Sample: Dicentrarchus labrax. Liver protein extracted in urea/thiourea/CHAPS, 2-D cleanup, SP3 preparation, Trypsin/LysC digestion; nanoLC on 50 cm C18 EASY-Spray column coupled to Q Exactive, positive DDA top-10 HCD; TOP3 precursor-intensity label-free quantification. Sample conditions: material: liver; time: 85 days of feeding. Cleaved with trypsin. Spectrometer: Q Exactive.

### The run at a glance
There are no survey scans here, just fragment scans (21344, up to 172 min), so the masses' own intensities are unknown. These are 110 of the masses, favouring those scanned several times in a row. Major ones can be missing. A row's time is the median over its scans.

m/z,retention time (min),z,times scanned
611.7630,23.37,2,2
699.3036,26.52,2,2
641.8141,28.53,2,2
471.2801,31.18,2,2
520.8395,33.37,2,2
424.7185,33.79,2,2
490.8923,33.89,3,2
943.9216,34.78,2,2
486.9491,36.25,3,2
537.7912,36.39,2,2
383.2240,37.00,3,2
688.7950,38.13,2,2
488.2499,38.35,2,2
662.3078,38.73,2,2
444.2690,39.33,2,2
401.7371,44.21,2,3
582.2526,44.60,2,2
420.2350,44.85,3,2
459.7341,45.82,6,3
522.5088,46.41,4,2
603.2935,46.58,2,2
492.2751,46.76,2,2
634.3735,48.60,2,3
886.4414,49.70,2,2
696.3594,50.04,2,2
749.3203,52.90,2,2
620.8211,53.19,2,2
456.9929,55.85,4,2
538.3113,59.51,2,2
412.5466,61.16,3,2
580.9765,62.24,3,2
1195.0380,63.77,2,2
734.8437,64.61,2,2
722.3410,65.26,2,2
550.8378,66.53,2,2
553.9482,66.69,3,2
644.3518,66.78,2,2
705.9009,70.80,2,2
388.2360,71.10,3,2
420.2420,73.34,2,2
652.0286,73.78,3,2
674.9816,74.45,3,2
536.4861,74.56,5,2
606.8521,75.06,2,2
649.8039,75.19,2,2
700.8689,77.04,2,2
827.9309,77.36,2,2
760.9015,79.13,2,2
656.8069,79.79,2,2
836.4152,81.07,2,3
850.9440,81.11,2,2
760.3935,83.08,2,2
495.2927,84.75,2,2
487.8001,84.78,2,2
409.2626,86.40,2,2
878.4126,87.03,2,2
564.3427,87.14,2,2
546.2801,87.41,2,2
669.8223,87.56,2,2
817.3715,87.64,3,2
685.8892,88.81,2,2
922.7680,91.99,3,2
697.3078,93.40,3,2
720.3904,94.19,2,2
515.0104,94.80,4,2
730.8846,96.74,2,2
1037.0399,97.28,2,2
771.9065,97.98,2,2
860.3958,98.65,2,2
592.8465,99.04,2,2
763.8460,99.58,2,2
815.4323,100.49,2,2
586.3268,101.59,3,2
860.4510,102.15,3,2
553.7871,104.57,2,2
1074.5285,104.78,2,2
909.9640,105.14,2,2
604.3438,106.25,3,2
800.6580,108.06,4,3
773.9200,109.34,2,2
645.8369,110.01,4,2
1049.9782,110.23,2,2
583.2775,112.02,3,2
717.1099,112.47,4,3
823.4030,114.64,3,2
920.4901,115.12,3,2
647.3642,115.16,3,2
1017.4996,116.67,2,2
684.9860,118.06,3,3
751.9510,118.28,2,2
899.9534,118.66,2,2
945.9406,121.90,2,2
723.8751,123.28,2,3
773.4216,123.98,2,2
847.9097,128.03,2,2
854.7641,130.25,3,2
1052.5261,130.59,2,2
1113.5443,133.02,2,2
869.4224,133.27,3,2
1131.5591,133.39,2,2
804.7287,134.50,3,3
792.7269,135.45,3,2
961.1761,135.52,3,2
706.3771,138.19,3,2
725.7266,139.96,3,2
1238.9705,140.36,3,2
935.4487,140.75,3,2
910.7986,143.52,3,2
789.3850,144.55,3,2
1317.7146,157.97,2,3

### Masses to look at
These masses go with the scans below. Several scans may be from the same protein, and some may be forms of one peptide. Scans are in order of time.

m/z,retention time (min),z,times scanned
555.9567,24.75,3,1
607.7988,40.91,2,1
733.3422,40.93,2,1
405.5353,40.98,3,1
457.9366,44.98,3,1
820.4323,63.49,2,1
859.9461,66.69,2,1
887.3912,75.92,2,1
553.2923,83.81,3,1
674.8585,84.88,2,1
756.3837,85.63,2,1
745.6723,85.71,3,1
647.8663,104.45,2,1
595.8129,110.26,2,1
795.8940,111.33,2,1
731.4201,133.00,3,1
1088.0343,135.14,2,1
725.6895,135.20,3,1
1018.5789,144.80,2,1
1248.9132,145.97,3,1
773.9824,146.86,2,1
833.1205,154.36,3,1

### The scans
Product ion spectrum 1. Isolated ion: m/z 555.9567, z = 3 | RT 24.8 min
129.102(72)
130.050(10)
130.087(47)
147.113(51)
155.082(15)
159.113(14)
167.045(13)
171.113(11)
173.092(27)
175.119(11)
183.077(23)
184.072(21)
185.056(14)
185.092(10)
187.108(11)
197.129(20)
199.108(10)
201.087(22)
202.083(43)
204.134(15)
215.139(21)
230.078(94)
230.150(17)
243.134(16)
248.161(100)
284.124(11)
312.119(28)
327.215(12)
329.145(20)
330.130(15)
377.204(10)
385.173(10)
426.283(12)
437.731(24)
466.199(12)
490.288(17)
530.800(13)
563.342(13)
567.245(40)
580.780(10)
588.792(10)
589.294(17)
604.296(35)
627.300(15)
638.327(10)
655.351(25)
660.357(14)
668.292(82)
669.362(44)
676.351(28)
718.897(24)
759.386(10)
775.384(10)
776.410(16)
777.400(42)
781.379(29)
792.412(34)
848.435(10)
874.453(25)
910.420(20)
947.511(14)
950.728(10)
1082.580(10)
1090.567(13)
Best hit: NDVGLRHPTGELETK
Chance of being right: 99%
Protein: Alpha-aminoadipic semialdehyde synthase, mitochondrial (aass, A0A8C4FA07)
Ion assignments:
129.102(72) <y1-H2O>
130.050(10) <?>
130.087(47) <y1-NH3>
147.113(51) <y1>
155.082(15) <?>
159.113(14) <?>
167.045(13) <?>
171.113(11) <int. GL>
173.092(27) <?>
175.119(11) <?>
183.077(23) <?>
184.072(21) <?>
185.056(14) <?>
185.092(10) <?>
187.108(11) <?>
197.129(20) <?>
199.108(10) <int. PT>
201.087(22) <?>
202.083(43) <a2>
204.134(15) <?>
215.139(21) <int. EL-CO>
230.078(94) <b2>
230.150(17) <y2-H2O>
243.134(16) <int. EL>
248.161(100) <y2>
284.124(11) <?>
312.119(28) <b3-NH3>
327.215(12) <int. GLR>
329.145(20) <b3>
330.130(15) <?>
377.204(10) <y3>
385.173(10) <int. PTGE>
426.283(12) <int. VGLR>
437.731(24) <y8(2+)>
466.199(12) <?>
490.288(17) <y4>
530.800(13) <?>
563.342(13) <?>
567.245(40) <?>
580.780(10) <?>
588.792(10) <b11(2+)>
589.294(17) <?>
604.296(35) <?>
627.300(15) <int. PTGELE>
638.327(10) <b6-NH3>
655.351(25) <b6>
660.357(14) <y12-H2O(2+)>
668.292(82) <?>
669.362(44) <y12(2+)>
676.351(28) <y6>
718.897(24) <y13(2+)>
759.386(10) <y7-H2O>
775.384(10) <b7-NH3>
776.410(16) <y14(2+)>
777.400(42) <y7>
781.379(29) <?>
792.412(34) <b7>
848.435(10) <?>
874.453(25) <y8>
910.420(20) <?>
947.511(14) <?>
950.728(10) <?>
1082.580(10) <?>
1090.567(13) <?>
Likely interfering peptide: EAEITTM[+15.9949]DGK/2 at m/z 555.75, with b2 at 201.09; y2 at 204.13; b3 at 330.13; y4 at 466.20; y5 at 567.25; y6 at 668.29; y7 at 781.38; y8 at 910.42

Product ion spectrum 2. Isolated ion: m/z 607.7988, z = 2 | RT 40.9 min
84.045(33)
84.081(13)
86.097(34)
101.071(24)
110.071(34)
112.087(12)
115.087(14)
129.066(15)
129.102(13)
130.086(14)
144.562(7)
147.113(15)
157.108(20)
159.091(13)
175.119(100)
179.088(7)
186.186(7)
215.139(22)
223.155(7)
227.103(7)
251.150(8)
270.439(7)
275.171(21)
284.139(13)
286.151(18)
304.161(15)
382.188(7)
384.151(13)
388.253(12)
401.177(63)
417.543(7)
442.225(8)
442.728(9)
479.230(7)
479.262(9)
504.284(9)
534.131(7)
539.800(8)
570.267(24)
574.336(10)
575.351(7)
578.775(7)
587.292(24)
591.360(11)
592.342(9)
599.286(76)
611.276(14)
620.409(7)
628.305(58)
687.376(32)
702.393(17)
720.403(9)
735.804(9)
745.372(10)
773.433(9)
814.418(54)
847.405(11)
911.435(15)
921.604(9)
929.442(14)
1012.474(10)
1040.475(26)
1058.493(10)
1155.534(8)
Best hit: REDINPWER
Chance of being right: 99%
Protein: Alpha-aminoadipic semialdehyde synthase, mitochondrial (aass, A0A8C4FA07)
Ion assignments:
84.045(33) <imm E-H2O>
84.081(13) <?>
86.097(34) <imm L/I>
101.071(24) <?>
110.071(34) <?>
112.087(12) <imm R-NH3>
115.087(14) <?>
129.066(15) <?>
129.102(13) <?>
130.086(14) <?>
144.562(7) <?>
147.113(15) <?>
157.108(20) <y1-H2O>
159.091(13) <imm W>
175.119(100) <y1>
179.088(7) <?>
186.186(7) <?>
215.139(22) <?>
223.155(7) <?>
227.103(7) <?>
251.150(8) <?>
270.439(7) <?>
275.171(21) <?>
284.139(13) <int. PW>
286.151(18) <b2>
304.161(15) <y2>
382.188(7) <?>
384.151(13) <b3-NH3>
388.253(12) <?>
401.177(63) <b3>
417.543(7) <?>
442.225(8) <?>
442.728(9) <?>
479.230(7) <?>
479.262(9) <?>
504.284(9) <?>
534.131(7) <?>
539.800(8) <?>
570.267(24) <y4-NH3>
574.336(10) <?>
575.351(7) <?>
578.775(7) <?>
587.292(24) <y4>
591.360(11) <?>
592.342(9) <?>
599.286(76) <parent-NH3(2+)>
611.276(14) <b5-NH3>
620.409(7) <?>
628.305(58) <b5>
687.376(32) <?>
702.393(17) <?>
720.403(9) <?>
735.804(9) <?>
745.372(10) <?>
773.433(9) <?>
814.418(54) <y6>
847.405(11) <?>
911.435(15) <b7>
921.604(9) <?>
929.442(14) <y7>
1012.474(10) <?>
1040.475(26) <b8>
1058.493(10) <y8>
1155.534(8) <?>
Likely interfering peptide: EIVHIQAGQC[+57.0215]GNQIGAK/3 at m/z 608.31, with y1 at 147.11; y3 at 275.17; y4 at 388.25; b4 at 479.26; b5 at 592.34; y7 at 687.38; b6 at 720.40; y8 at 847.41

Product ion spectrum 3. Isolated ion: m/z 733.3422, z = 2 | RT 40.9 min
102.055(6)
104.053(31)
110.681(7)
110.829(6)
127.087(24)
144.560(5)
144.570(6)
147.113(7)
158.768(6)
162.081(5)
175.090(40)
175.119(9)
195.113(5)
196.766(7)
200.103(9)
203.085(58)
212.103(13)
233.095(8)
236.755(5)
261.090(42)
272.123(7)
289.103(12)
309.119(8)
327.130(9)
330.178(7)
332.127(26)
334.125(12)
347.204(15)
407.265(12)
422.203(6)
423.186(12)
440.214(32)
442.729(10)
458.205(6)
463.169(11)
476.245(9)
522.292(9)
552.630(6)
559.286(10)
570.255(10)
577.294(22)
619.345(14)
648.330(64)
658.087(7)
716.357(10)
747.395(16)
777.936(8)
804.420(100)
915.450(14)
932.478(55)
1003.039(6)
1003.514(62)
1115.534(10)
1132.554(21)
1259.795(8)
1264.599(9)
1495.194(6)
Best hit: AMMEAQGVATETAR
Chance of being right: 99%
Protein: Thymidine phosphorylase (A0A8P4GJB3)
Ion assignments:
102.055(6) <imm E>
104.053(31) <imm M>
110.681(7) <?>
110.829(6) <?>
127.087(24) <?>
144.560(5) <?>
144.570(6) <?>
147.113(7) <?>
158.768(6) <?>
162.081(5) <?>
175.090(40) <a2>
175.119(9) <y1>
195.113(5) <?>
196.766(7) <?>
200.103(9) <int. AQ>
203.085(58) <b2>
212.103(13) <?>
233.095(8) <int. ME-CO>
236.755(5) <?>
261.090(42) <int. ME>
272.123(7) <?>
289.103(12) <?>
309.119(8) <?>
327.130(9) <?>
330.178(7) <y3-NH3>
332.127(26) <int. MEA>
334.125(12) <b3>
347.204(15) <y3>
407.265(12) <?>
422.203(6) <?>
423.186(12) <?>
440.214(32) <?>
442.729(10) <?>
458.205(6) <?>
463.169(11) <b4>
476.245(9) <y4>
522.292(9) <?>
552.630(6) <?>
559.286(10) <y5-H2O>
570.255(10) <?>
577.294(22) <y5>
619.345(14) <?>
648.330(64) <y6>
658.087(7) <?>
716.357(10) <?>
747.395(16) <y7>
777.936(8) <?>
804.420(100) <y8>
915.450(14) <y9-NH3>
932.478(55) <y9>
1003.039(6) <?>
1003.514(62) <y10>
1115.534(10) <y11-NH3>
1132.554(21) <y11>
1259.795(8) <?>
1264.599(9) <?>
1495.194(6) <?>

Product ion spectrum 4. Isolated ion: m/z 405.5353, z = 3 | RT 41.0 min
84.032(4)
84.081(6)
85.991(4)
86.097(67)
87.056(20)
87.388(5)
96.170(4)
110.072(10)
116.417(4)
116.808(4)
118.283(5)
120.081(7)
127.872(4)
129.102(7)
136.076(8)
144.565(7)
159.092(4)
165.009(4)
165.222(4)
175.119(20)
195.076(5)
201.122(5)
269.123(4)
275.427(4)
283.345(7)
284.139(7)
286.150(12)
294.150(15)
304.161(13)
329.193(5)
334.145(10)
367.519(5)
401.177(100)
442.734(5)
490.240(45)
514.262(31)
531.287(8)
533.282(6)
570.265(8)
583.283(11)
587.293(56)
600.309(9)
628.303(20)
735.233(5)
Same neutral mass as scan 2, at another charge and at about the same time. The peaks in common include scan 2's b2, b3, b5, y1, y2 and y4.
Best hit: REDINPWER
Chance of being right: 99%
Protein: Alpha-aminoadipic semialdehyde synthase, mitochondrial (aass, A0A8C4FA07)
Ion assignments:
84.032(4) <?>
84.081(6) <?>
85.991(4) <?>
86.097(67) <imm L/I>
87.056(20) <imm N>
87.388(5) <?>
96.170(4) <?>
110.072(10) <?>
116.417(4) <?>
116.808(4) <?>
118.283(5) <?>
120.081(7) <?>
127.872(4) <?>
129.102(7) <?>
136.076(8) <?>
144.565(7) <?>
159.092(4) <imm W>
165.009(4) <?>
165.222(4) <?>
175.119(20) <y1>
195.076(5) <?>
201.122(5) <?>
269.123(4) <b2-NH3>
275.427(4) <?>
283.345(7) <?>
284.139(7) <int. PW>
286.150(12) <b2>
294.150(15) <y4(2+)>
304.161(13) <y2>
329.193(5) <?>
334.145(10) <?>
367.519(5) <?>
401.177(100) <b3>
442.734(5) <?>
490.240(45) <y3>
514.262(31) <b4>
531.287(8) <?>
533.282(6) <?>
570.265(8) <y4-NH3>
583.283(11) <?>
587.293(56) <y4>
600.309(9) <a5>
628.303(20) <b5>
735.233(5) <?>

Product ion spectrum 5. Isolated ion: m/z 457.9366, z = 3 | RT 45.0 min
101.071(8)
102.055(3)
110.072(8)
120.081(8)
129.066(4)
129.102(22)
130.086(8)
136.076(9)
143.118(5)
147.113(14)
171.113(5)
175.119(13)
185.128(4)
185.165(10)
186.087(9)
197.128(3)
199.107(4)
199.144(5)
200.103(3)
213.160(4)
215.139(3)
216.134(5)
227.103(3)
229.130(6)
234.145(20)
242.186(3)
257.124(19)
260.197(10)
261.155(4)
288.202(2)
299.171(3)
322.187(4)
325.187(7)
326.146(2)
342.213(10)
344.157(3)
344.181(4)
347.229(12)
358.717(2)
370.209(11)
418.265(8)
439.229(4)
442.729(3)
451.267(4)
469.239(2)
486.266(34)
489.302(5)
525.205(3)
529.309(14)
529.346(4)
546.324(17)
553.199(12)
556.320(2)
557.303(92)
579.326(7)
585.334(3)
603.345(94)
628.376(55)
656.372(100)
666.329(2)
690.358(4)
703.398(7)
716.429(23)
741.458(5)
Best hit: RISEAVIGGAALSK
Chance of being right: 99%
Protein: Thymidine phosphorylase (A0A8P4GJB3)
Ion assignments:
101.071(8) <int. GA-CO>
102.055(3) <imm E>
110.072(8) <?>
120.081(8) <?>
129.066(4) <int. GA>
129.102(22) <y1-H2O>
130.086(8) <y1-NH3>
136.076(9) <?>
143.118(5) <int. AV-CO>
147.113(14) <y1>
171.113(5) <int. AV>
175.119(13) <?>
185.128(4) <int. AL>
185.165(10) <int. VI-CO>
186.087(9) <int. GGA>
197.128(3) <?>
199.107(4) <?>
199.144(5) <?>
200.103(3) <int. GAA>
213.160(4) <int. VI>
215.139(3) <?>
216.134(5) <y2-H2O>
227.103(3) <?>
229.130(6) <?>
234.145(20) <y2>
242.186(3) <?>
257.124(19) <int. GGAA>
260.197(10) <?>
261.155(4) <?>
288.202(2) <?>
299.171(3) <int. IGGA>
322.187(4) <?>
325.187(7) <?>
326.146(2) <?>
342.213(10) <?>
344.157(3) <?>
344.181(4) <?>
347.229(12) <y3>
358.717(2) <y8(2+)>
370.209(11) <?>
418.265(8) <y4>
439.229(4) <?>
442.729(3) <?>
451.267(4) <?>
469.239(2) <b4-NH3>
486.266(34) <b4>
489.302(5) <y5>
525.205(3) <?>
529.309(14) <a5>
529.346(4) <?>
546.324(17) <y6>
553.199(12) <?>
556.320(2) <?>
557.303(92) <b5>
579.326(7) <?>
585.334(3) <y7-H2O>
603.345(94) <y7>
628.376(55) <a6>
656.372(100) <b6>
666.329(2) <?>
690.358(4) <?>
703.398(7) <?>
716.429(23) <y8>
741.458(5) <?>

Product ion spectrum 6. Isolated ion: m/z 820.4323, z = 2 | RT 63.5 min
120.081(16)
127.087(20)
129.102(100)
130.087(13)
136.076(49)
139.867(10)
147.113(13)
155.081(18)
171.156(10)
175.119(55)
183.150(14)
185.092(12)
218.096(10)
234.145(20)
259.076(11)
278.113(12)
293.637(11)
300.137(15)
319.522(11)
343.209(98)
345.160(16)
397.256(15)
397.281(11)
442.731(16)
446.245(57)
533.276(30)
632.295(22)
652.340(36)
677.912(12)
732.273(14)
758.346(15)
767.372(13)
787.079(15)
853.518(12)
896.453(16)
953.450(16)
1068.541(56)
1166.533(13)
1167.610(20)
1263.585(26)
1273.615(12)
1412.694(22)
Best hit: KVNMVTASYLSPAMK
Chance of being right: 99%
Protein: Alpha-aminoadipic semialdehyde synthase, mitochondrial (aass, A0A8C4FA07)
Ion assignments:
120.081(16) <?>
127.087(20) <?>
129.102(100) <y1-H2O>
130.087(13) <y1-NH3>
136.076(49) <imm Y>
139.867(10) <?>
147.113(13) <y1>
155.081(18) <?>
171.156(10) <?>
175.119(55) <?>
183.150(14) <?>
185.092(12) <?>
218.096(10) <?>
234.145(20) <?>
259.076(11) <?>
278.113(12) <?>
293.637(11) <?>
300.137(15) <int. PAM>
319.522(11) <?>
343.209(98) <?>
345.160(16) <int. VNM>
397.256(15) <?>
397.281(11) <?>
442.731(16) <?>
446.245(57) <y4>
533.276(30) <y5>
632.295(22) <?>
652.340(36) <?>
677.912(12) <?>
732.273(14) <?>
758.346(15) <?>
767.372(13) <?>
787.079(15) <?>
853.518(12) <?>
896.453(16) <y8>
953.450(16) <?>
1068.541(56) <y10>
1166.533(13) <?>
1167.610(20) <y11>
1263.585(26) <?>
1273.615(12) <?>
1412.694(22) <y13>

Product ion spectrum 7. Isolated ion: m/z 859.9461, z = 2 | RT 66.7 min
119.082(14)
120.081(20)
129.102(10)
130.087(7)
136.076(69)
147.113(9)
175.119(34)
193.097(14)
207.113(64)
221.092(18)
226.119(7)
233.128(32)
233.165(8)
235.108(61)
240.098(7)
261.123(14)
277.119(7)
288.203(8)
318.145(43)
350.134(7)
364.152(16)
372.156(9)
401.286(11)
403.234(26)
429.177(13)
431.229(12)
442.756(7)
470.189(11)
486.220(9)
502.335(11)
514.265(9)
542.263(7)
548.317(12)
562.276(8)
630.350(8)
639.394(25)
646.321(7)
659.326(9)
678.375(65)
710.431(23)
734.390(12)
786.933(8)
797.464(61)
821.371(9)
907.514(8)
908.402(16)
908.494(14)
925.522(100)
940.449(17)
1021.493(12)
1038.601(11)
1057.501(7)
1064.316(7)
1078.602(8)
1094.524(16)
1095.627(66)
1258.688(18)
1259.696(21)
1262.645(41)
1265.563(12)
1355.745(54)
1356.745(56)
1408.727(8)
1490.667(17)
Best hit: YAEPYGIQSAHTLIR
Chance of being right: 99%
Protein: Alpha-aminoadipic semialdehyde synthase, mitochondrial (aass, A0A8C4FA07)
Ion assignments:
119.082(14) <?>
120.081(20) <?>
129.102(10) <?>
130.087(7) <?>
136.076(69) <imm Y>
147.113(9) <?>
175.119(34) <y1>
193.097(14) <int. YG-CO>
207.113(64) <a2>
221.092(18) <int. YG>
226.119(7) <?>
233.128(32) <int. PY-CO>
233.165(8) <?>
235.108(61) <b2>
240.098(7) <?>
261.123(14) <int. PY>
277.119(7) <?>
288.203(8) <y2>
318.145(43) <int. PYG>
350.134(7) <?>
364.152(16) <b3>
372.156(9) <?>
401.286(11) <y3>
403.234(26) <?>
429.177(13) <?>
431.229(12) <int. PYGI>
442.756(7) <?>
470.189(11) <?>
486.220(9) <?>
502.335(11) <y4>
514.265(9) <?>
542.263(7) <?>
548.317(12) <y10(2+)>
562.276(8) <?>
630.350(8) <?>
639.394(25) <y5>
646.321(7) <int. PYGIQS>
659.326(9) <?>
678.375(65) <y12(2+)>
710.431(23) <y6>
734.390(12) <y13-NH3(2+)>
786.933(8) <?>
797.464(61) <y7>
821.371(9) <?>
907.514(8) <y8-H2O>
908.402(16) <?>
908.494(14) <y8-NH3>
925.522(100) <y8>
940.449(17) <?>
1021.493(12) <?>
1038.601(11) <y9>
1057.501(7) <?>
1064.316(7) <?>
1078.602(8) <y10-NH3>
1094.524(16) <?>
1095.627(66) <y10>
1258.688(18) <y11>
1259.696(21) <y11 iso1>
1262.645(41) <?>
1265.563(12) <?>
1355.745(54) <y12>
1356.745(56) <y12 iso1>
1408.727(8) <?>
1490.667(17) <?>

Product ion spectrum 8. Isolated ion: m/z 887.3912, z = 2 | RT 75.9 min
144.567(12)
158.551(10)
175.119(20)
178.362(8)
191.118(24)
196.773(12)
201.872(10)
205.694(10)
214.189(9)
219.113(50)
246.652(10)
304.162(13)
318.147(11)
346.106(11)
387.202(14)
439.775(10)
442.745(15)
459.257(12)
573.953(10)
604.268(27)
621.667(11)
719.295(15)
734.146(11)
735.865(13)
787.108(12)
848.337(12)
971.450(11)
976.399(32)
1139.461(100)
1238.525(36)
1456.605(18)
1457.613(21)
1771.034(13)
Best hit: AFVSMVYQEDNGEER
Chance of being right: 99%
Protein: Structural maintenance of chromosomes protein (A0A8C4HSG1)
Ion assignments:
144.567(12) <?>
158.551(10) <?>
175.119(20) <y1>
178.362(8) <?>
191.118(24) <a2>
196.773(12) <?>
201.872(10) <?>
205.694(10) <?>
214.189(9) <?>
219.113(50) <b2>
246.652(10) <?>
304.162(13) <y2>
318.147(11) <int. VSM>
346.106(11) <?>
387.202(14) <b4-H2O>
439.775(10) <?>
442.745(15) <?>
459.257(12) <?>
573.953(10) <?>
604.268(27) <y5>
621.667(11) <?>
719.295(15) <y6>
734.146(11) <?>
735.865(13) <?>
787.108(12) <?>
848.337(12) <y7>
971.450(11) <?>
976.399(32) <y8>
1139.461(100) <y9>
1238.525(36) <y10>
1456.605(18) <y12>
1457.613(21) <y12 iso1>
1771.034(13) <?>

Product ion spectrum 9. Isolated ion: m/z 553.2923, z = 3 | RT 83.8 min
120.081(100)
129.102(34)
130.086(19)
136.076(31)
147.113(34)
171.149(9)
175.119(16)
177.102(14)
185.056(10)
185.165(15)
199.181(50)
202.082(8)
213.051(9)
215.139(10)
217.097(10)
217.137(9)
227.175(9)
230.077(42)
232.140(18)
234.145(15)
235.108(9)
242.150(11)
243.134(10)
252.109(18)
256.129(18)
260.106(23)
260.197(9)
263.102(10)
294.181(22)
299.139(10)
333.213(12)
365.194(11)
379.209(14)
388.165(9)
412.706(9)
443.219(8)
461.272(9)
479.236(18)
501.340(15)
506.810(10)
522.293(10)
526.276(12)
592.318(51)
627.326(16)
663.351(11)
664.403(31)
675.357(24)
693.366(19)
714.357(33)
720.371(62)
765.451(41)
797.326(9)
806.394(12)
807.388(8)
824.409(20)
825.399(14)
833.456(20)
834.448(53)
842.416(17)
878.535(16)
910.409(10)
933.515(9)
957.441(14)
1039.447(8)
Best hit: GGHINLTMLGAMQVSK as its M+1 isotope
Chance of being right: 90%
Protein: Succinyl-CoA:3-ketoacid-coenzyme A transferase (oxct1a, A0A8C4H571)
Ion assignments:
120.081(100) <?>
129.102(34) <y1-H2O>
130.086(19) <y1-NH3>
136.076(31) <?>
147.113(34) <y1>
171.149(9) <?>
175.119(16) <?>
177.102(14) <?>
185.056(10) <?>
185.165(15) <?>
199.181(50) <?>
202.082(8) <?>
213.051(9) <?>
215.139(10) <?>
217.097(10) <?>
217.137(9) <?>
227.175(9) <?>
230.077(42) <?>
232.140(18) <?>
234.145(15) <y2>
235.108(9) <?>
242.150(11) <int. LGA>
243.134(10) <?>
252.109(18) <b3>
256.129(18) <?>
260.106(23) <int. GAM>
260.197(9) <?>
263.102(10) <?>
294.181(22) <?>
299.139(10) <?>
333.213(12) <y3>
365.194(11) <b4>
379.209(14) <?>
388.165(9) <int. GAMQ>
412.706(9) <b8(2+)>
443.219(8) <?>
461.272(9) <y4>
479.236(18) <b5>
501.340(15) <?>
506.810(10) <?>
522.293(10) <?>
526.276(12) <?>
592.318(51) <b6>
627.326(16) <?>
663.351(11) <y6>
664.403(31) <?>
675.357(24) <b7-H2O>
693.366(19) <b7>
714.357(33) <?>
720.371(62) <y7>
765.451(41) <?>
797.326(9) <?>
806.394(12) <b8-H2O>
807.388(8) <b8-NH3>
824.409(20) <b8>
825.399(14) <?>
833.456(20) <y8>
834.448(53) <?>
842.416(17) <?>
878.535(16) <?>
910.409(10) <?>
933.515(9) <?>
957.441(14) <?>
1039.447(8) <?>

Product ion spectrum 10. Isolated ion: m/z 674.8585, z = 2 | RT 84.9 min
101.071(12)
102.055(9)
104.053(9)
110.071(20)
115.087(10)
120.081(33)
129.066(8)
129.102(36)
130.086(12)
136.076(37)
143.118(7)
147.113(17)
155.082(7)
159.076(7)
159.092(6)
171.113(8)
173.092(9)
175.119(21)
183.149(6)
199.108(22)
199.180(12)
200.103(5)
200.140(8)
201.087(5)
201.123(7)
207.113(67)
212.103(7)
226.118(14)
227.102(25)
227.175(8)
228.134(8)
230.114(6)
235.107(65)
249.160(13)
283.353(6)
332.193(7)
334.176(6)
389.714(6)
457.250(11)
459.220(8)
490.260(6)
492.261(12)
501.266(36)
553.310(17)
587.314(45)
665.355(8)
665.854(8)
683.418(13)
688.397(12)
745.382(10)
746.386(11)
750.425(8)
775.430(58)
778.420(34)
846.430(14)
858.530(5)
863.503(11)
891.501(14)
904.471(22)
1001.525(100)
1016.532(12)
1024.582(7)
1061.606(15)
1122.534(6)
Best hit: SFIPESGTEIIR
Chance of being right: 99%
Protein: UDENN domain-containing protein (LOC127377989, A0A8P4KQP4)
Ion assignments:
101.071(12) <?>
102.055(9) <imm E>
104.053(9) <?>
110.071(20) <?>
115.087(10) <?>
120.081(33) <imm F>
129.066(8) <?>
129.102(36) <?>
130.086(12) <?>
136.076(37) <?>
143.118(7) <?>
147.113(17) <?>
155.082(7) <?>
159.076(7) <int. GT>
159.092(6) <?>
171.113(8) <?>
173.092(9) <?>
175.119(21) <y1>
183.149(6) <?>
199.108(22) <int. PE-CO>
199.180(12) <int. II-CO>
200.103(5) <?>
200.140(8) <?>
201.087(5) <?>
201.123(7) <?>
207.113(67) <a2>
212.103(7) <?>
226.118(14) <?>
227.102(25) <int. PE>
227.175(8) <int. II>
228.134(8) <?>
230.114(6) <?>
235.107(65) <b2>
249.160(13) <?>
283.353(6) <?>
332.193(7) <?>
334.176(6) <?>
389.714(6) <?>
457.250(11) <?>
459.220(8) <?>
490.260(6) <?>
492.261(12) <y9-H2O(2+)>
501.266(36) <y9(2+)>
553.310(17) <?>
587.314(45) <?>
665.355(8) <?>
665.854(8) <parent-H2O(2+)>
683.418(13) <?>
688.397(12) <y6>
745.382(10) <?>
746.386(11) <?>
750.425(8) <?>
775.430(58) <y7>
778.420(34) <?>
846.430(14) <?>
858.530(5) <?>
863.503(11) <?>
891.501(14) <?>
904.471(22) <y8>
1001.525(100) <y9>
1016.532(12) <?>
1024.582(7) <?>
1061.606(15) <?>
1122.534(6) <?>

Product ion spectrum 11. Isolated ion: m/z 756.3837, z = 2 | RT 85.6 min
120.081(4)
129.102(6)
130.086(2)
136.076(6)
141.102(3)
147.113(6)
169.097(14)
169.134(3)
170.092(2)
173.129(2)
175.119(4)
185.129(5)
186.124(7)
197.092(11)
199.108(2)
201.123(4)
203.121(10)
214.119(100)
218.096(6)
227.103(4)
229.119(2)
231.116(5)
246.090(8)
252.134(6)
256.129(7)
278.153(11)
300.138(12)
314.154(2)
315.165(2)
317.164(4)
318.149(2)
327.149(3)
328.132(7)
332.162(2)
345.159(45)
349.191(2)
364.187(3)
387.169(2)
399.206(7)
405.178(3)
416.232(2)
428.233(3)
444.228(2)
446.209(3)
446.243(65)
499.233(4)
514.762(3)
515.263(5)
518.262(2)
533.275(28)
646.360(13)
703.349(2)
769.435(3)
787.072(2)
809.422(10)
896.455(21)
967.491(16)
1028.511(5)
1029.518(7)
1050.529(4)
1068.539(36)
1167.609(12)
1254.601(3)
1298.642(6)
Relative to scan 6, the neutral mass is about 128.10 Da lighter. Shared peaks include scan 6's y1, y4, y5, y8, y10 and y11.
Best hit: VNMVTASYLSPAMK
Chance of being right: 99%
Protein: Alpha-aminoadipic semialdehyde synthase, mitochondrial (aass, A0A8C4FA07)
Ion assignments:
120.081(4) <?>
129.102(6) <y1-H2O>
130.086(2) <y1-NH3>
136.076(6) <imm Y>
141.102(3) <int. PA-CO>
147.113(6) <y1>
169.097(14) <int. PA>
169.134(3) <?>
170.092(2) <?>
173.129(2) <int. VT-CO>
175.119(4) <?>
185.129(5) <?>
186.124(7) <a2>
197.092(11) <b2-NH3>
199.108(2) <?>
201.123(4) <int. VT>
203.121(10) <int. MV-CO>
214.119(100) <b2>
218.096(6) <int. NM-CO>
227.103(4) <?>
229.119(2) <?>
231.116(5) <int. MV>
246.090(8) <int. NM>
252.134(6) <?>
256.129(7) <int. SPA>
278.153(11) <y2>
300.138(12) <int. PAM>
314.154(2) <?>
315.165(2) <?>
317.164(4) <a3>
318.149(2) <?>
327.149(3) <b3-H2O>
328.132(7) <b3-NH3>
332.162(2) <y3-NH3>
345.159(45) <b3>
349.191(2) <y3>
364.187(3) <int. SYL>
387.169(2) <int. SPAM>
399.206(7) <?>
405.178(3) <?>
416.232(2) <a4>
428.233(3) <y4-H2O>
444.228(2) <b4>
446.209(3) <int. NMVT>
446.243(65) <y4>
499.233(4) <?>
514.762(3) <?>
515.263(5) <y5-H2O>
518.262(2) <?>
533.275(28) <y5>
646.360(13) <y6>
703.349(2) <b7>
769.435(3) <?>
787.072(2) <?>
809.422(10) <y7>
896.455(21) <y8>
967.491(16) <y9>
1028.511(5) <?>
1029.518(7) <?>
1050.529(4) <y10-H2O>
1068.539(36) <y10>
1167.609(12) <y11>
1254.601(3) <?>
1298.642(6) <y12>

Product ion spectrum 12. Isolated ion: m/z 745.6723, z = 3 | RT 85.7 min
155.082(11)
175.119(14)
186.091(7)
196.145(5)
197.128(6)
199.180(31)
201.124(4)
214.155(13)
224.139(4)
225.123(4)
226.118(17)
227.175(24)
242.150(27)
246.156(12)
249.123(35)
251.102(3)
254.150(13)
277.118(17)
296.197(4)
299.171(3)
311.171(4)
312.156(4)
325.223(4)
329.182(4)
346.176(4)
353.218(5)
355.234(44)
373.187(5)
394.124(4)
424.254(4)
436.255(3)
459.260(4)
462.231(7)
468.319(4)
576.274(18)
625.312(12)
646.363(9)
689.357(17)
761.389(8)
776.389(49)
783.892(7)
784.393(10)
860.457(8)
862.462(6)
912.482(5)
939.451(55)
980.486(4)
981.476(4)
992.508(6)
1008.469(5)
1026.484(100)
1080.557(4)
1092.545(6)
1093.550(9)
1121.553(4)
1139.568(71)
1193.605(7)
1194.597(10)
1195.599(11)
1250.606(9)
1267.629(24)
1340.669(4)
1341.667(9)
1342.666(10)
Best hit: FEYDDPQFTTMVDQTNKR
Chance of being right: 90%
Protein: Cytochrome P450 2K1 (A0A8C4HX89)
Ion assignments:
155.082(11) <?>
175.119(14) <y1>
186.091(7) <?>
196.145(5) <?>
197.128(6) <?>
199.180(31) <?>
201.124(4) <?>
214.155(13) <?>
224.139(4) <?>
225.123(4) <?>
226.118(17) <?>
227.175(24) <?>
242.150(27) <?>
246.156(12) <?>
249.123(35) <a2>
251.102(3) <?>
254.150(13) <?>
277.118(17) <b2>
296.197(4) <?>
299.171(3) <?>
311.171(4) <?>
312.156(4) <?>
325.223(4) <?>
329.182(4) <?>
346.176(4) <?>
353.218(5) <?>
355.234(44) <?>
373.187(5) <?>
394.124(4) <?>
424.254(4) <?>
436.255(3) <?>
459.260(4) <?>
462.231(7) <?>
468.319(4) <?>
576.274(18) <?>
625.312(12) <?>
646.363(9) <y5>
689.357(17) <?>
761.389(8) <y6>
776.389(49) <?>
783.892(7) <?>
784.393(10) <?>
860.457(8) <y7>
862.462(6) <?>
912.482(5) <?>
939.451(55) <?>
980.486(4) <?>
981.476(4) <?>
992.508(6) <?>
1008.469(5) <?>
1026.484(100) <?>
1080.557(4) <?>
1092.545(6) <y9>
1093.550(9) <?>
1121.553(4) <?>
1139.568(71) <?>
1193.605(7) <y10>
1194.597(10) <?>
1195.599(11) <?>
1250.606(9) <?>
1267.629(24) <?>
1340.669(4) <y11>
1341.667(9) <?>
1342.666(10) <?>

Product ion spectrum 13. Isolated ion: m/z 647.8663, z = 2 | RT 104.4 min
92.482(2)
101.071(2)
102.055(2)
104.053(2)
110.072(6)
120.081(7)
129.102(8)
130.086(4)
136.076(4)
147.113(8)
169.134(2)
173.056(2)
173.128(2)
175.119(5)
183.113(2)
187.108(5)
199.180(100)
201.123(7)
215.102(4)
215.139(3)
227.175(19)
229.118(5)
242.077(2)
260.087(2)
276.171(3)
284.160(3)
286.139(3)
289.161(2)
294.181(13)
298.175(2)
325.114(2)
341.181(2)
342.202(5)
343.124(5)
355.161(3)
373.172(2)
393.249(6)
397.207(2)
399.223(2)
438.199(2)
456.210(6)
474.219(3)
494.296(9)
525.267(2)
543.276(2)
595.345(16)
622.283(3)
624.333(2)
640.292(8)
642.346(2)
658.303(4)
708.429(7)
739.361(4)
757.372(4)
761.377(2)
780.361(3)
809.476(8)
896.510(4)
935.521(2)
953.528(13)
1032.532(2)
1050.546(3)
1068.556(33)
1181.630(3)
Best hit: LLDGSTITTVFK
Chance of being right: 99%
Protein: UBX domain protein 1 (ubxn1, A0A8C4ETL0)
Ion assignments:
92.482(2) <?>
101.071(2) <?>
102.055(2) <?>
104.053(2) <?>
110.072(6) <?>
120.081(7) <imm F>
129.102(8) <y1-H2O>
130.086(4) <y1-NH3>
136.076(4) <?>
147.113(8) <y1>
169.134(2) <?>
173.056(2) <int. DG>
173.128(2) <int. TV-CO>
175.119(5) <?>
183.113(2) <int. TV-H2O>
187.108(5) <?>
199.180(100) <a2>
201.123(7) <int. TV>
215.102(4) <?>
215.139(3) <int. TI>
227.175(19) <b2>
229.118(5) <int. LD>
242.077(2) <int. DGS-H2O>
260.087(2) <int. DGS>
276.171(3) <y2-H2O>
284.160(3) <?>
286.139(3) <int. LDG>
289.161(2) <?>
294.181(13) <y2>
298.175(2) <?>
325.114(2) <?>
341.181(2) <?>
342.202(5) <b3>
343.124(5) <?>
355.161(3) <?>
373.172(2) <int. LDGS>
393.249(6) <y3>
397.207(2) <?>
399.223(2) <b4>
438.199(2) <?>
456.210(6) <?>
474.219(3) <?>
494.296(9) <y4>
525.267(2) <?>
543.276(2) <?>
595.345(16) <y5>
622.283(3) <?>
624.333(2) <?>
640.292(8) <?>
642.346(2) <?>
658.303(4) <?>
708.429(7) <y6>
739.361(4) <?>
757.372(4) <?>
761.377(2) <?>
780.361(3) <?>
809.476(8) <y7>
896.510(4) <y8>
935.521(2) <y9-H2O>
953.528(13) <y9>
1032.532(2) <?>
1050.546(3) <y10-H2O>
1068.556(33) <y10>
1181.630(3) <y11>

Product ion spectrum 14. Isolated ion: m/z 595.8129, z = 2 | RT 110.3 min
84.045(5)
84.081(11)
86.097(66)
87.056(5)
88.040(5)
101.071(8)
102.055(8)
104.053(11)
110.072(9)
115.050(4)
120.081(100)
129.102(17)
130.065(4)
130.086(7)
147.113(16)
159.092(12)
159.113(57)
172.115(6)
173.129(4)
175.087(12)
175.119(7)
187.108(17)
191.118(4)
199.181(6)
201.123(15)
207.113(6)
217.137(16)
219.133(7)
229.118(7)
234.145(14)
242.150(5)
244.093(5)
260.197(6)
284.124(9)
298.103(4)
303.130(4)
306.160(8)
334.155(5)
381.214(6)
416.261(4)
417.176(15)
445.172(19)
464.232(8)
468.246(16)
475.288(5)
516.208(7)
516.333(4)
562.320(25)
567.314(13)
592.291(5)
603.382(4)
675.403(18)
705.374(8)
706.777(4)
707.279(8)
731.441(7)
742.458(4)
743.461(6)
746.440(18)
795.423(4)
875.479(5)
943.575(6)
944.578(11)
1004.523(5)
Best hit: SVEGIIQWMK
Chance of being right: 99%
Protein: Protein disulfide-isomerase (pdia2, A0A8C4IP19)
Ion assignments:
84.045(5) <imm E-H2O>
84.081(11) <imm K-NH3>
86.097(66) <imm L/I>
87.056(5) <?>
88.040(5) <?>
101.071(8) <imm Q>
102.055(8) <imm E>
104.053(11) <imm M>
110.072(9) <?>
115.050(4) <?>
120.081(100) <?>
129.102(17) <y1-H2O>
130.065(4) <?>
130.086(7) <y1-NH3>
147.113(16) <y1>
159.092(12) <imm W>
159.113(57) <a2>
172.115(6) <?>
173.129(4) <?>
175.087(12) <?>
175.119(7) <?>
187.108(17) <b2>
191.118(4) <?>
199.181(6) <?>
201.123(15) <?>
207.113(6) <?>
217.137(16) <?>
219.133(7) <?>
229.118(7) <?>
234.145(14) <?>
242.150(5) <?>
244.093(5) <?>
260.197(6) <?>
284.124(9) <?>
298.103(4) <?>
303.130(4) <?>
306.160(8) <?>
334.155(5) <?>
381.214(6) <?>
416.261(4) <?>
417.176(15) <?>
445.172(19) <?>
464.232(8) <y3>
468.246(16) <b5-H2O>
475.288(5) <?>
516.208(7) <?>
516.333(4) <?>
562.320(25) <?>
567.314(13) <?>
592.291(5) <y4>
603.382(4) <?>
675.403(18) <?>
705.374(8) <y5>
706.777(4) <?>
707.279(8) <?>
731.441(7) <?>
742.458(4) <?>
743.461(6) <?>
746.440(18) <?>
795.423(4) <?>
875.479(5) <y7>
943.575(6) <?>
944.578(11) <?>
1004.523(5) <y8>

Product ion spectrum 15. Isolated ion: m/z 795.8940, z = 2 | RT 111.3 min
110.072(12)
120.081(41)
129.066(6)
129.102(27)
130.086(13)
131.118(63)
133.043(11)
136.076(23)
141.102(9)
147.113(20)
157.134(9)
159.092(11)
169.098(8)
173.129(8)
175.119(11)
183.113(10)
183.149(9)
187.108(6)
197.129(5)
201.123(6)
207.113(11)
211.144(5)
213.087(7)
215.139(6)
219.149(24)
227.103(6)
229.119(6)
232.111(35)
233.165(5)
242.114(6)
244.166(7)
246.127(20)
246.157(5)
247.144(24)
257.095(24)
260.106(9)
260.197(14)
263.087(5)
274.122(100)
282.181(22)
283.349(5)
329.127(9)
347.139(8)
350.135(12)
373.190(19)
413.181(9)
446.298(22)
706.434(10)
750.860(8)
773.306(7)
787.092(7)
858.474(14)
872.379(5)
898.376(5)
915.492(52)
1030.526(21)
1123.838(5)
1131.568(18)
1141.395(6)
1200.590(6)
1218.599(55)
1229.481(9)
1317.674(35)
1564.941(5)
Best hit: IC[+57.0215]VSTDGPWESVLK
Chance of being right: 99%
Protein: 5-phosphohydroxy-L-lysine phospho-lyase (phykpl, A0A8C4FDV3)
Ion assignments:
110.072(12) <?>
120.081(41) <?>
129.066(6) <?>
129.102(27) <y1-H2O>
130.086(13) <y1-NH3>
131.118(63) <?>
133.043(11) <imm C(cam)>
136.076(23) <?>
141.102(9) <?>
147.113(20) <y1>
157.134(9) <?>
159.092(11) <imm W>
169.098(8) <int. VS-H2O>
173.129(8) <?>
175.119(11) <?>
183.113(10) <?>
183.149(9) <?>
187.108(6) <int. VS>
197.129(5) <?>
201.123(6) <?>
207.113(11) <?>
211.144(5) <?>
213.087(7) <?>
215.139(6) <?>
219.149(24) <?>
227.103(6) <?>
229.119(6) <?>
232.111(35) <int. C[+57.0215]V-CO>
233.165(5) <?>
242.114(6) <?>
244.166(7) <?>
246.127(20) <a2>
246.157(5) <?>
247.144(24) <?>
257.095(24) <?>
260.106(9) <int. C[+57.0215]V>
260.197(14) <y2>
263.087(5) <?>
274.122(100) <b2>
282.181(22) <?>
283.349(5) <?>
329.127(9) <int. C[+57.0215]VS-H2O>
347.139(8) <int. C[+57.0215]VS>
350.135(12) <?>
373.190(19) <b3>
413.181(9) <int. PWE>
446.298(22) <y4>
706.434(10) <?>
750.860(8) <?>
773.306(7) <?>
787.092(7) <?>
858.474(14) <y7>
872.379(5) <?>
898.376(5) <?>
915.492(52) <y8>
1030.526(21) <y9>
1123.838(5) <?>
1131.568(18) <y10>
1141.395(6) <?>
1200.590(6) <y11-H2O>
1218.599(55) <y11>
1229.481(9) <?>
1317.674(35) <y12>
1564.941(5) <?>

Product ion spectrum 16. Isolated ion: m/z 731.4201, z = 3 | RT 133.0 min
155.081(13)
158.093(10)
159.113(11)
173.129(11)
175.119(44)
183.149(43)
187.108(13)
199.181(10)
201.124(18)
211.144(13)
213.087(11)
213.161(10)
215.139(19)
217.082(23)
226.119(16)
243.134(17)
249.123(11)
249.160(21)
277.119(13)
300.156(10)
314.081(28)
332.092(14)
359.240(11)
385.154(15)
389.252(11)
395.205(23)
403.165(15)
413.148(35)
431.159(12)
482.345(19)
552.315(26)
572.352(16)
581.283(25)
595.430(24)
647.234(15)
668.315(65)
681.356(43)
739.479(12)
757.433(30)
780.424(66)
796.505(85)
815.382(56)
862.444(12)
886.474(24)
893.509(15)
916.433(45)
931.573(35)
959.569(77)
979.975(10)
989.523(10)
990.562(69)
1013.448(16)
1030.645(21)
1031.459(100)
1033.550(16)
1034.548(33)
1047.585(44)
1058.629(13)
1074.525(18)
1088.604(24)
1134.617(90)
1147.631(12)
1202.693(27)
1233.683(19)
Best hit: RVLLLGSGYVSGPIVEYLTR
Chance of being right: 99%
Protein: Alpha-aminoadipic semialdehyde synthase, mitochondrial (aass, A0A8C4FA07)
Ion assignments:
155.081(13) <int. GP>
158.093(10) <y1-NH3>
159.113(11) <int. VS-CO>
173.129(11) <?>
175.119(44) <y1>
183.149(43) <int. PI-CO>
187.108(13) <int. VS>
199.181(10) <?>
201.124(18) <?>
211.144(13) <int. PI>
213.087(11) <?>
213.161(10) <int. VL>
215.139(19) <int. LT>
217.082(23) <?>
226.119(16) <?>
243.134(17) <?>
249.123(11) <?>
249.160(21) <?>
277.119(13) <?>
300.156(10) <?>
314.081(28) <?>
332.092(14) <?>
359.240(11) <?>
385.154(15) <?>
389.252(11) <y3>
395.205(23) <?>
403.165(15) <?>
413.148(35) <?>
431.159(12) <?>
482.345(19) <b4>
552.315(26) <y4>
572.352(16) <?>
581.283(25) <?>
595.430(24) <b5>
647.234(15) <?>
668.315(65) <?>
681.356(43) <y5>
739.479(12) <b7>
757.433(30) <?>
780.424(66) <y6>
796.505(85) <b8>
815.382(56) <?>
862.444(12) <?>
886.474(24) <?>
893.509(15) <y7>
916.433(45) <?>
931.573(35) <a9>
959.569(77) <b9>
979.975(10) <?>
989.523(10) <?>
990.562(69) <y8>
1013.448(16) <?>
1030.645(21) <a10>
1031.459(100) <?>
1033.550(16) <?>
1034.548(33) <?>
1047.585(44) <y9>
1058.629(13) <b10>
1074.525(18) <?>
1088.604(24) <?>
1134.617(90) <y10>
1147.631(12) <?>
1202.693(27) <b12>
1233.683(19) <y11>

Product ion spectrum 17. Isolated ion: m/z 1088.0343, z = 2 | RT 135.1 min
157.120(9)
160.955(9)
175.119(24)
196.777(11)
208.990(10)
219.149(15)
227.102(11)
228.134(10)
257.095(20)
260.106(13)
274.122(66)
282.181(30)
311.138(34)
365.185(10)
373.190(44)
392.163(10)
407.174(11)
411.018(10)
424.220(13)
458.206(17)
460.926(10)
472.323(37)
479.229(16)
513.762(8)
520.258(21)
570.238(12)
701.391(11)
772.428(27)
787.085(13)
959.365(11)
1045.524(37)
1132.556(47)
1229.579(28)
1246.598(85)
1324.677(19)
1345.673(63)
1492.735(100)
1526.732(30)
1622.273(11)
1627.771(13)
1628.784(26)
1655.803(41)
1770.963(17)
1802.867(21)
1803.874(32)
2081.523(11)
Best hit: LC[+57.0215]VFYFVNSGSEANDLALR
Chance of being right: 99%
Protein: 5-phosphohydroxy-L-lysine phospho-lyase (phykpl, A0A8C4FDV3)
Ion assignments:
157.120(9) <?>
160.955(9) <?>
175.119(24) <y1>
196.777(11) <?>
208.990(10) <?>
219.149(15) <?>
227.102(11) <?>
228.134(10) <?>
257.095(20) <?>
260.106(13) <int. C[+57.0215]V>
274.122(66) <b2>
282.181(30) <?>
311.138(34) <int. FY>
365.185(10) <?>
373.190(44) <b3>
392.163(10) <?>
407.174(11) <int. C[+57.0215]VF>
411.018(10) <?>
424.220(13) <?>
458.206(17) <int. FYF>
460.926(10) <?>
472.323(37) <y4>
479.229(16) <?>
513.762(8) <?>
520.258(21) <b4>
570.238(12) <int. C[+57.0215]VFY>
701.391(11) <y6>
772.428(27) <y7>
787.085(13) <?>
959.365(11) <?>
1045.524(37) <y10>
1132.556(47) <y11>
1229.579(28) <y12-NH3>
1246.598(85) <y12>
1324.677(19) <?>
1345.673(63) <y13>
1492.735(100) <y14>
1526.732(30) <?>
1622.273(11) <?>
1627.771(13) <?>
1628.784(26) <?>
1655.803(41) <y15>
1770.963(17) <?>
1802.867(21) <y16>
1803.874(32) <y16 iso1>
2081.523(11) <?>

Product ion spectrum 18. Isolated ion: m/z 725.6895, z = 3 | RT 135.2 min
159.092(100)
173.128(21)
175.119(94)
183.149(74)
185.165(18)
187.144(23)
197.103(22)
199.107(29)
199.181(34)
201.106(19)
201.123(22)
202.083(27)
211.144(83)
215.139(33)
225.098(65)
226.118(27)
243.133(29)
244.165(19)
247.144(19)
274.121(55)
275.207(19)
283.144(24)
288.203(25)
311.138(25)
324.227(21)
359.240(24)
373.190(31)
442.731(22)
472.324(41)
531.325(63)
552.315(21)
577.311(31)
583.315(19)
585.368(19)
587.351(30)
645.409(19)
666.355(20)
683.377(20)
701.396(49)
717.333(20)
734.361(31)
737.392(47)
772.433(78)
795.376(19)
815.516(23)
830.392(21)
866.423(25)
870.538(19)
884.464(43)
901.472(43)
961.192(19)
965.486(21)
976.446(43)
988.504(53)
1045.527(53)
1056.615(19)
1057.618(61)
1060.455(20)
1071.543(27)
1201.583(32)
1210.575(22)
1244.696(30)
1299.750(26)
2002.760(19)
Same neutral mass as scan 17, in a different charge state and at about the same time. The peaks in common include that scan's b2, b3, y1, y4, y6, y7 and y10.
Best hit: LC[+57.0215]VFYFVNSGSEANDLALR
Chance of being right: 99%
Protein: 5-phosphohydroxy-L-lysine phospho-lyase (phykpl, A0A8C4FDV3)
Ion assignments:
159.092(100) <?>
173.128(21) <?>
175.119(94) <y1>
183.149(74) <?>
185.165(18) <?>
187.144(23) <?>
197.103(22) <?>
199.107(29) <?>
199.181(34) <?>
201.106(19) <?>
201.123(22) <?>
202.083(27) <?>
211.144(83) <?>
215.139(33) <?>
225.098(65) <?>
226.118(27) <?>
243.133(29) <?>
244.165(19) <?>
247.144(19) <?>
274.121(55) <b2>
275.207(19) <?>
283.144(24) <?>
288.203(25) <y2>
311.138(25) <?>
324.227(21) <?>
359.240(24) <y3>
373.190(31) <b3>
442.731(22) <y8-NH3(2+)>
472.324(41) <y4>
531.325(63) <?>
552.315(21) <?>
577.311(31) <?>
583.315(19) <?>
585.368(19) <?>
587.351(30) <y5>
645.409(19) <?>
666.355(20) <?>
683.377(20) <y6-H2O>
701.396(49) <y6>
717.333(20) <?>
734.361(31) <?>
737.392(47) <?>
772.433(78) <y7>
795.376(19) <?>
815.516(23) <?>
830.392(21) <b6>
866.423(25) <?>
870.538(19) <?>
884.464(43) <?>
901.472(43) <y8>
961.192(19) <?>
965.486(21) <?>
976.446(43) <?>
988.504(53) <y9>
1045.527(53) <y10>
1056.615(19) <?>
1057.618(61) <?>
1060.455(20) <?>
1071.543(27) <?>
1201.583(32) <?>
1210.575(22) <?>
1244.696(30) <?>
1299.750(26) <?>
2002.760(19) <?>

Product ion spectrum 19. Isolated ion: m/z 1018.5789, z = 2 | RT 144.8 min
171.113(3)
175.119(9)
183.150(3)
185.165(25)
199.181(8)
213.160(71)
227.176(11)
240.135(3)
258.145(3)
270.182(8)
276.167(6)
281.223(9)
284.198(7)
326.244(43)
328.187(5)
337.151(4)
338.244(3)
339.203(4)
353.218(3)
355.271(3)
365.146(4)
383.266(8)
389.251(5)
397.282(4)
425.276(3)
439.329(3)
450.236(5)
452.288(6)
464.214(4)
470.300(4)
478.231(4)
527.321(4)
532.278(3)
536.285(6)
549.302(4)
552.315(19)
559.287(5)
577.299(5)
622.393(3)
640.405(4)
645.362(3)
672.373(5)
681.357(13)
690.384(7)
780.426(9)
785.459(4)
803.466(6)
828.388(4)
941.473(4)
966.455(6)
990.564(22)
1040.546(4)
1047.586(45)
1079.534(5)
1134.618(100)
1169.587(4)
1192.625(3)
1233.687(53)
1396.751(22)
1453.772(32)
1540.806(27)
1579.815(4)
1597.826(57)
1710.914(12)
Against scan 16, this peptide measures about 156.10 Da lighter. Shared peaks include scan 16's y3, y4, y5, y6, y8, y9, y10 and y11. Moved by the same mass: scan 16's b4 to 326.24 (b3 here), b5 to 439.33 (b4 here), b8 to 640.41 (b7 here), b9 to 803.47 (b8 here).
Best hit: VLLLGSGYVSGPIVEYLTR
Chance of being right: 99%
Protein: Alpha-aminoadipic semialdehyde synthase, mitochondrial (aass, A0A8C4FA07)
Ion assignments:
171.113(3) <int. LG>
175.119(9) <y1>
183.150(3) <?>
185.165(25) <a2>
199.181(8) <int. LL-CO>
213.160(71) <b2>
227.176(11) <int. LL>
240.135(3) <int. LGS-H2O>
258.145(3) <int. LGS>
270.182(8) <?>
276.167(6) <y2>
281.223(9) <?>
284.198(7) <int. LLG>
326.244(43) <b3>
328.187(5) <?>
337.151(4) <?>
338.244(3) <?>
339.203(4) <?>
353.218(3) <?>
355.271(3) <?>
365.146(4) <int. GSGY>
383.266(8) <?>
389.251(5) <y3>
397.282(4) <int. LLLG>
425.276(3) <?>
439.329(3) <b4>
450.236(5) <?>
452.288(6) <?>
464.214(4) <?>
470.300(4) <?>
478.231(4) <?>
527.321(4) <?>
532.278(3) <?>
536.285(6) <?>
549.302(4) <?>
552.315(19) <y4>
559.287(5) <?>
577.299(5) <?>
622.393(3) <b7-H2O>
640.405(4) <b7>
645.362(3) <?>
672.373(5) <?>
681.357(13) <y5>
690.384(7) <?>
780.426(9) <y6>
785.459(4) <b8-H2O>
803.466(6) <b8>
828.388(4) <?>
941.473(4) <?>
966.455(6) <?>
990.564(22) <y8>
1040.546(4) <?>
1047.586(45) <y9>
1079.534(5) <?>
1134.618(100) <y10>
1169.587(4) <?>
1192.625(3) <?>
1233.687(53) <y11>
1396.751(22) <y12>
1453.772(32) <y13>
1540.806(27) <y14>
1579.815(4) <y15-H2O>
1597.826(57) <y15>
1710.914(12) <y16>

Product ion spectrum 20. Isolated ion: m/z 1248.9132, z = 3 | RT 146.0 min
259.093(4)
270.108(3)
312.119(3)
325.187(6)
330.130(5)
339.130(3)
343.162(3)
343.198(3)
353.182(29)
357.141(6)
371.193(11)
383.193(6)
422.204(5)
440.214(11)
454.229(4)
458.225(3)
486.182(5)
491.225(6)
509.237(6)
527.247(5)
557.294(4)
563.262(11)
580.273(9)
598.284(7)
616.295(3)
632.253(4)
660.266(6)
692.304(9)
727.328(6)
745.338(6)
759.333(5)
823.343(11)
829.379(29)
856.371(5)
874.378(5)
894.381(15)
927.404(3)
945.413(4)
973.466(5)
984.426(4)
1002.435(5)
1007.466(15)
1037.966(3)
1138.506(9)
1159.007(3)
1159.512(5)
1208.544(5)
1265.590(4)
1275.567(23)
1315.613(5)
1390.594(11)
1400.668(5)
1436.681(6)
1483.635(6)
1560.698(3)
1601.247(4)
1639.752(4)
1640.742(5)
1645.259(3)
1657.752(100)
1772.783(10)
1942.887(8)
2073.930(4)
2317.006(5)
Best hit: ELQSSAEEAGITIVNEMGLDPGIDHMLAMEC[+57.0215]IDR
Chance of being right: 99%
Protein: Alpha-aminoadipic semialdehyde synthase, mitochondrial (aass, A0A8C4FA07)
Ion assignments:
259.093(4) <int. EE>
270.108(3) <int. DPG>
312.119(3) <int. AEE-H2O>
325.187(6) <?>
330.130(5) <int. AEE>
339.130(3) <?>
343.162(3) <int. VNE>
343.198(3) <a3>
353.182(29) <b3-H2O>
357.141(6) <?>
371.193(11) <b3>
383.193(6) <int. GLDP>
422.204(5) <?>
440.214(11) <b4-H2O>
454.229(4) <?>
458.225(3) <b4>
486.182(5) <?>
491.225(6) <?>
509.237(6) <?>
527.247(5) <b5-H2O>
557.294(4) <?>
563.262(11) <y4>
580.273(9) <?>
598.284(7) <b6-H2O>
616.295(3) <b6>
632.253(4) <?>
660.266(6) <?>
692.304(9) <y5>
727.328(6) <b7-H2O>
745.338(6) <b7>
759.333(5) <?>
823.343(11) <y6>
829.379(29) <y14(2+)>
856.371(5) <b8-H2O>
874.378(5) <b8>
894.381(15) <y7>
927.404(3) <b9-H2O>
945.413(4) <b9>
973.466(5) <?>
984.426(4) <b10-H2O>
1002.435(5) <b10>
1007.466(15) <y8>
1037.966(3) <?>
1138.506(9) <y9>
1159.007(3) <y20(2+)>
1159.512(5) <y20(2+) iso1>
1208.544(5) <y21(2+)>
1265.590(4) <?>
1275.567(23) <y10>
1315.613(5) <y23(2+)>
1390.594(11) <y11>
1400.668(5) <y25(2+)>
1436.681(6) <?>
1483.635(6) <?>
1560.698(3) <y13>
1601.247(4) <?>
1639.752(4) <y14-H2O>
1640.742(5) <y14-H2O iso1>
1645.259(3) <?>
1657.752(100) <y14>
1772.783(10) <y15>
1942.887(8) <y17>
2073.930(4) <y18>
2317.006(5) <y20>

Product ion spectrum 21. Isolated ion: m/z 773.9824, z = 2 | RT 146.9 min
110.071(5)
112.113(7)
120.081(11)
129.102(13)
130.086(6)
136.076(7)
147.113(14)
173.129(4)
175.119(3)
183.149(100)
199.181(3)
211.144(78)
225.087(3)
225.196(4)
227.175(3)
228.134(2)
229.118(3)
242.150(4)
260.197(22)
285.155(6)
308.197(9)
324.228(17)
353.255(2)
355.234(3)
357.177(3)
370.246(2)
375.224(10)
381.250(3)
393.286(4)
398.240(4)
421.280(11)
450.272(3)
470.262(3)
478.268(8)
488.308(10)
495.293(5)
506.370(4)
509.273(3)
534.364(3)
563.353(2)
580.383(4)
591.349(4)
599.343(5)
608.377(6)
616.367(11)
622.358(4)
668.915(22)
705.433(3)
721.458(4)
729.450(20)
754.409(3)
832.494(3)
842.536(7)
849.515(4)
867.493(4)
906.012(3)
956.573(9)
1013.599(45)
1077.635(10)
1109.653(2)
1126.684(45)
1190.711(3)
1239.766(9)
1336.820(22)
Best hit: PLPLLGNLLQLDLK
Chance of being right: 99%
Protein: Cytochrome P450 2K1 (A0A8C4HX89)
Ion assignments:
110.071(5) <?>
112.113(7) <?>
120.081(11) <?>
129.102(13) <y1-H2O>
130.086(6) <y1-NH3>
136.076(7) <?>
147.113(14) <y1>
173.129(4) <?>
175.119(3) <?>
183.149(100) <a2>
199.181(3) <int. LL-CO>
211.144(78) <b2>
225.087(3) <?>
225.196(4) <?>
227.175(3) <int. LL>
228.134(2) <int. NL>
229.118(3) <int. LD>
242.150(4) <int. LQ>
260.197(22) <y2>
285.155(6) <int. LGN>
308.197(9) <b3>
324.228(17) <int. LPL>
353.255(2) <?>
355.234(3) <int. LLQ>
357.177(3) <int. QLD>
370.246(2) <?>
375.224(10) <y3>
381.250(3) <int. PLLG>
393.286(4) <a4>
398.240(4) <int. LLGN>
421.280(11) <b4>
450.272(3) <?>
470.262(3) <int. LQLD>
478.268(8) <?>
488.308(10) <y4>
495.293(5) <int. PLLGN>
506.370(4) <a5>
509.273(3) <?>
534.364(3) <b5>
563.353(2) <?>
580.383(4) <?>
591.349(4) <?>
599.343(5) <y5-NH3>
608.377(6) <int. PLLGNL>
616.367(11) <y5>
622.358(4) <?>
668.915(22) <y12(2+)>
705.433(3) <b7>
721.458(4) <?>
729.450(20) <y6>
754.409(3) <?>
832.494(3) <?>
842.536(7) <y7>
849.515(4) <?>
867.493(4) <?>
906.012(3) <?>
956.573(9) <y8>
1013.599(45) <y9>
1077.635(10) <?>
1109.653(2) <y10-NH3>
1126.684(45) <y10>
1190.711(3) <?>
1239.766(9) <y11>
1336.820(22) <y12>

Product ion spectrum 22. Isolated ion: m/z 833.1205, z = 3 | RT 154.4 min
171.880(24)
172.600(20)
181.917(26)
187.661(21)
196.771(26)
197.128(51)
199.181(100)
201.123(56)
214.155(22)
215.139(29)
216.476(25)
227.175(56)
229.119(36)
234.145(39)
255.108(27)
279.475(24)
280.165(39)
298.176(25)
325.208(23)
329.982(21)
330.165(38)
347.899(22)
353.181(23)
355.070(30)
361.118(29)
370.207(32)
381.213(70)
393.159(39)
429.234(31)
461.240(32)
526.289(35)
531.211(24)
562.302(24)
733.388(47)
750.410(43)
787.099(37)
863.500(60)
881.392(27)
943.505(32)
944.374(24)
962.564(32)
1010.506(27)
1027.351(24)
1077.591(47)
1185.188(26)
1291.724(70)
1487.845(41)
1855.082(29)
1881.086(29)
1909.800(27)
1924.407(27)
Best hit: IIIDNMFYPVTLDVLQQIFSK
Chance of being right: 90%
Protein: RRM domain-containing protein (LOC127369160, A0A8C4E3B1)
Ion assignments:
171.880(24) <?>
172.600(20) <?>
181.917(26) <?>
187.661(21) <?>
196.771(26) <?>
197.128(51) <?>
199.181(100) <a2>
201.123(56) <?>
214.155(22) <?>
215.139(29) <?>
216.476(25) <?>
227.175(56) <b2>
229.119(36) <?>
234.145(39) <y2>
255.108(27) <?>
279.475(24) <?>
280.165(39) <int. PVT-H2O>
298.176(25) <int. PVT>
325.208(23) <?>
329.982(21) <?>
330.165(38) <int. TLD>
347.899(22) <?>
353.181(23) <?>
355.070(30) <?>
361.118(29) <int. DNM>
370.207(32) <int. LQQ>
381.213(70) <y3>
393.159(39) <int. NMF>
429.234(31) <int. VTLD>
461.240(32) <int. YPVT>
526.289(35) <int. PVTLD>
531.211(24) <?>
562.302(24) <?>
733.388(47) <y6-NH3>
750.410(43) <y6>
787.099(37) <?>
863.500(60) <y7>
881.392(27) <?>
943.505(32) <?>
944.374(24) <?>
962.564(32) <y8>
1010.506(27) <b8>
1027.351(24) <?>
1077.591(47) <y9>
1185.188(26) <?>
1291.724(70) <y11>
1487.845(41) <y13>
1855.082(29) <?>
1881.086(29) <?>
1909.800(27) <?>
1924.407(27) <?>

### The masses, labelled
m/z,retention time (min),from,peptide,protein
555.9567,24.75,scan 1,NDVGLRHPTGELETK,aass
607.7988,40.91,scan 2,REDINPWER,aass
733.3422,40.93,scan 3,AMMEAQGVATETAR,Thymidine phosphorylase (A0A8P4GJB3)
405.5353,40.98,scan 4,REDINPWER,aass
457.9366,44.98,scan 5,RISEAVIGGAALSK,Thymidine phosphorylase (A0A8P4GJB3)
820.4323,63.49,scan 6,KVNMVTASYLSPAMK,aass
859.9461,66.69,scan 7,YAEPYGIQSAHTLIR,aass
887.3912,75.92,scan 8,AFVSMVYQEDNGEER,Structural maintenance of chromosomes protein (A0A8C4HSG1)
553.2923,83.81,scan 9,GGHINLTMLGAMQVSK as its M+1 isotope,oxct1a
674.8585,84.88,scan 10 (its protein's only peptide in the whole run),SFIPESGTEIIR,UDENN domain-containing protein (A0A8P4KQP4) (rests on one peptide)
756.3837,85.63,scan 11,VNMVTASYLSPAMK,aass
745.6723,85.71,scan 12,FEYDDPQFTTMVDQTNKR,Cytochrome P450 2K1 (A0A8C4HX89)
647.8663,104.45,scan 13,LLDGSTITTVFK,ubxn1
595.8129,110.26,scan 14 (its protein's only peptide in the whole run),SVEGIIQWMK,pdia2 (rests on one peptide)
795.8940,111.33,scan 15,IC[+57.0215]VSTDGPWESVLK,phykpl
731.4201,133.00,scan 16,RVLLLGSGYVSGPIVEYLTR,aass
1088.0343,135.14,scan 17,LC[+57.0215]VFYFVNSGSEANDLALR,phykpl
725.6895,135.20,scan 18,LC[+57.0215]VFYFVNSGSEANDLALR,phykpl
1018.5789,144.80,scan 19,VLLLGSGYVSGPIVEYLTR,aass
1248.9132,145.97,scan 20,ELQSSAEEAGITIVNEMGLDPGIDHMLAMEC[+57.0215]IDR,aass
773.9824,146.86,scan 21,PLPLLGNLLQLDLK,Cytochrome P450 2K1 (A0A8C4HX89)
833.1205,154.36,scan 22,IIIDNMFYPVTLDVLQQIFSK,RRM domain-containing protein (A0A8C4E3B1)

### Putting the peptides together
- Scans 1, 2, 4, 6, 7, 11, 16, 19 and 20: 8 peptides of Alpha-aminoadipic semialdehyde synthase, mitochondrial (aass, A0A8C4FA07). These scans cover residues 33-41, 495-514, 584-632, 722-736 and 854-868 of its 940 residues.
- Scans 3 and 5: 2 peptides of Thymidine phosphorylase (A0A8P4GJB3). These scans cover residues 296-309 and 312-325 of its 449 residues.
- Scans 12 and 21: 2 peptides of Cytochrome P450 2K1 (A0A8C4HX89). These scans cover residues 48-61 and 200-217 of its 504 residues.
- Scans 15, 17 and 18: 2 peptides of 5-phosphohydroxy-L-lysine phospho-lyase (phykpl, A0A8C4FDV3). These scans cover residues 147-165 and 411-424 of its 462 residues.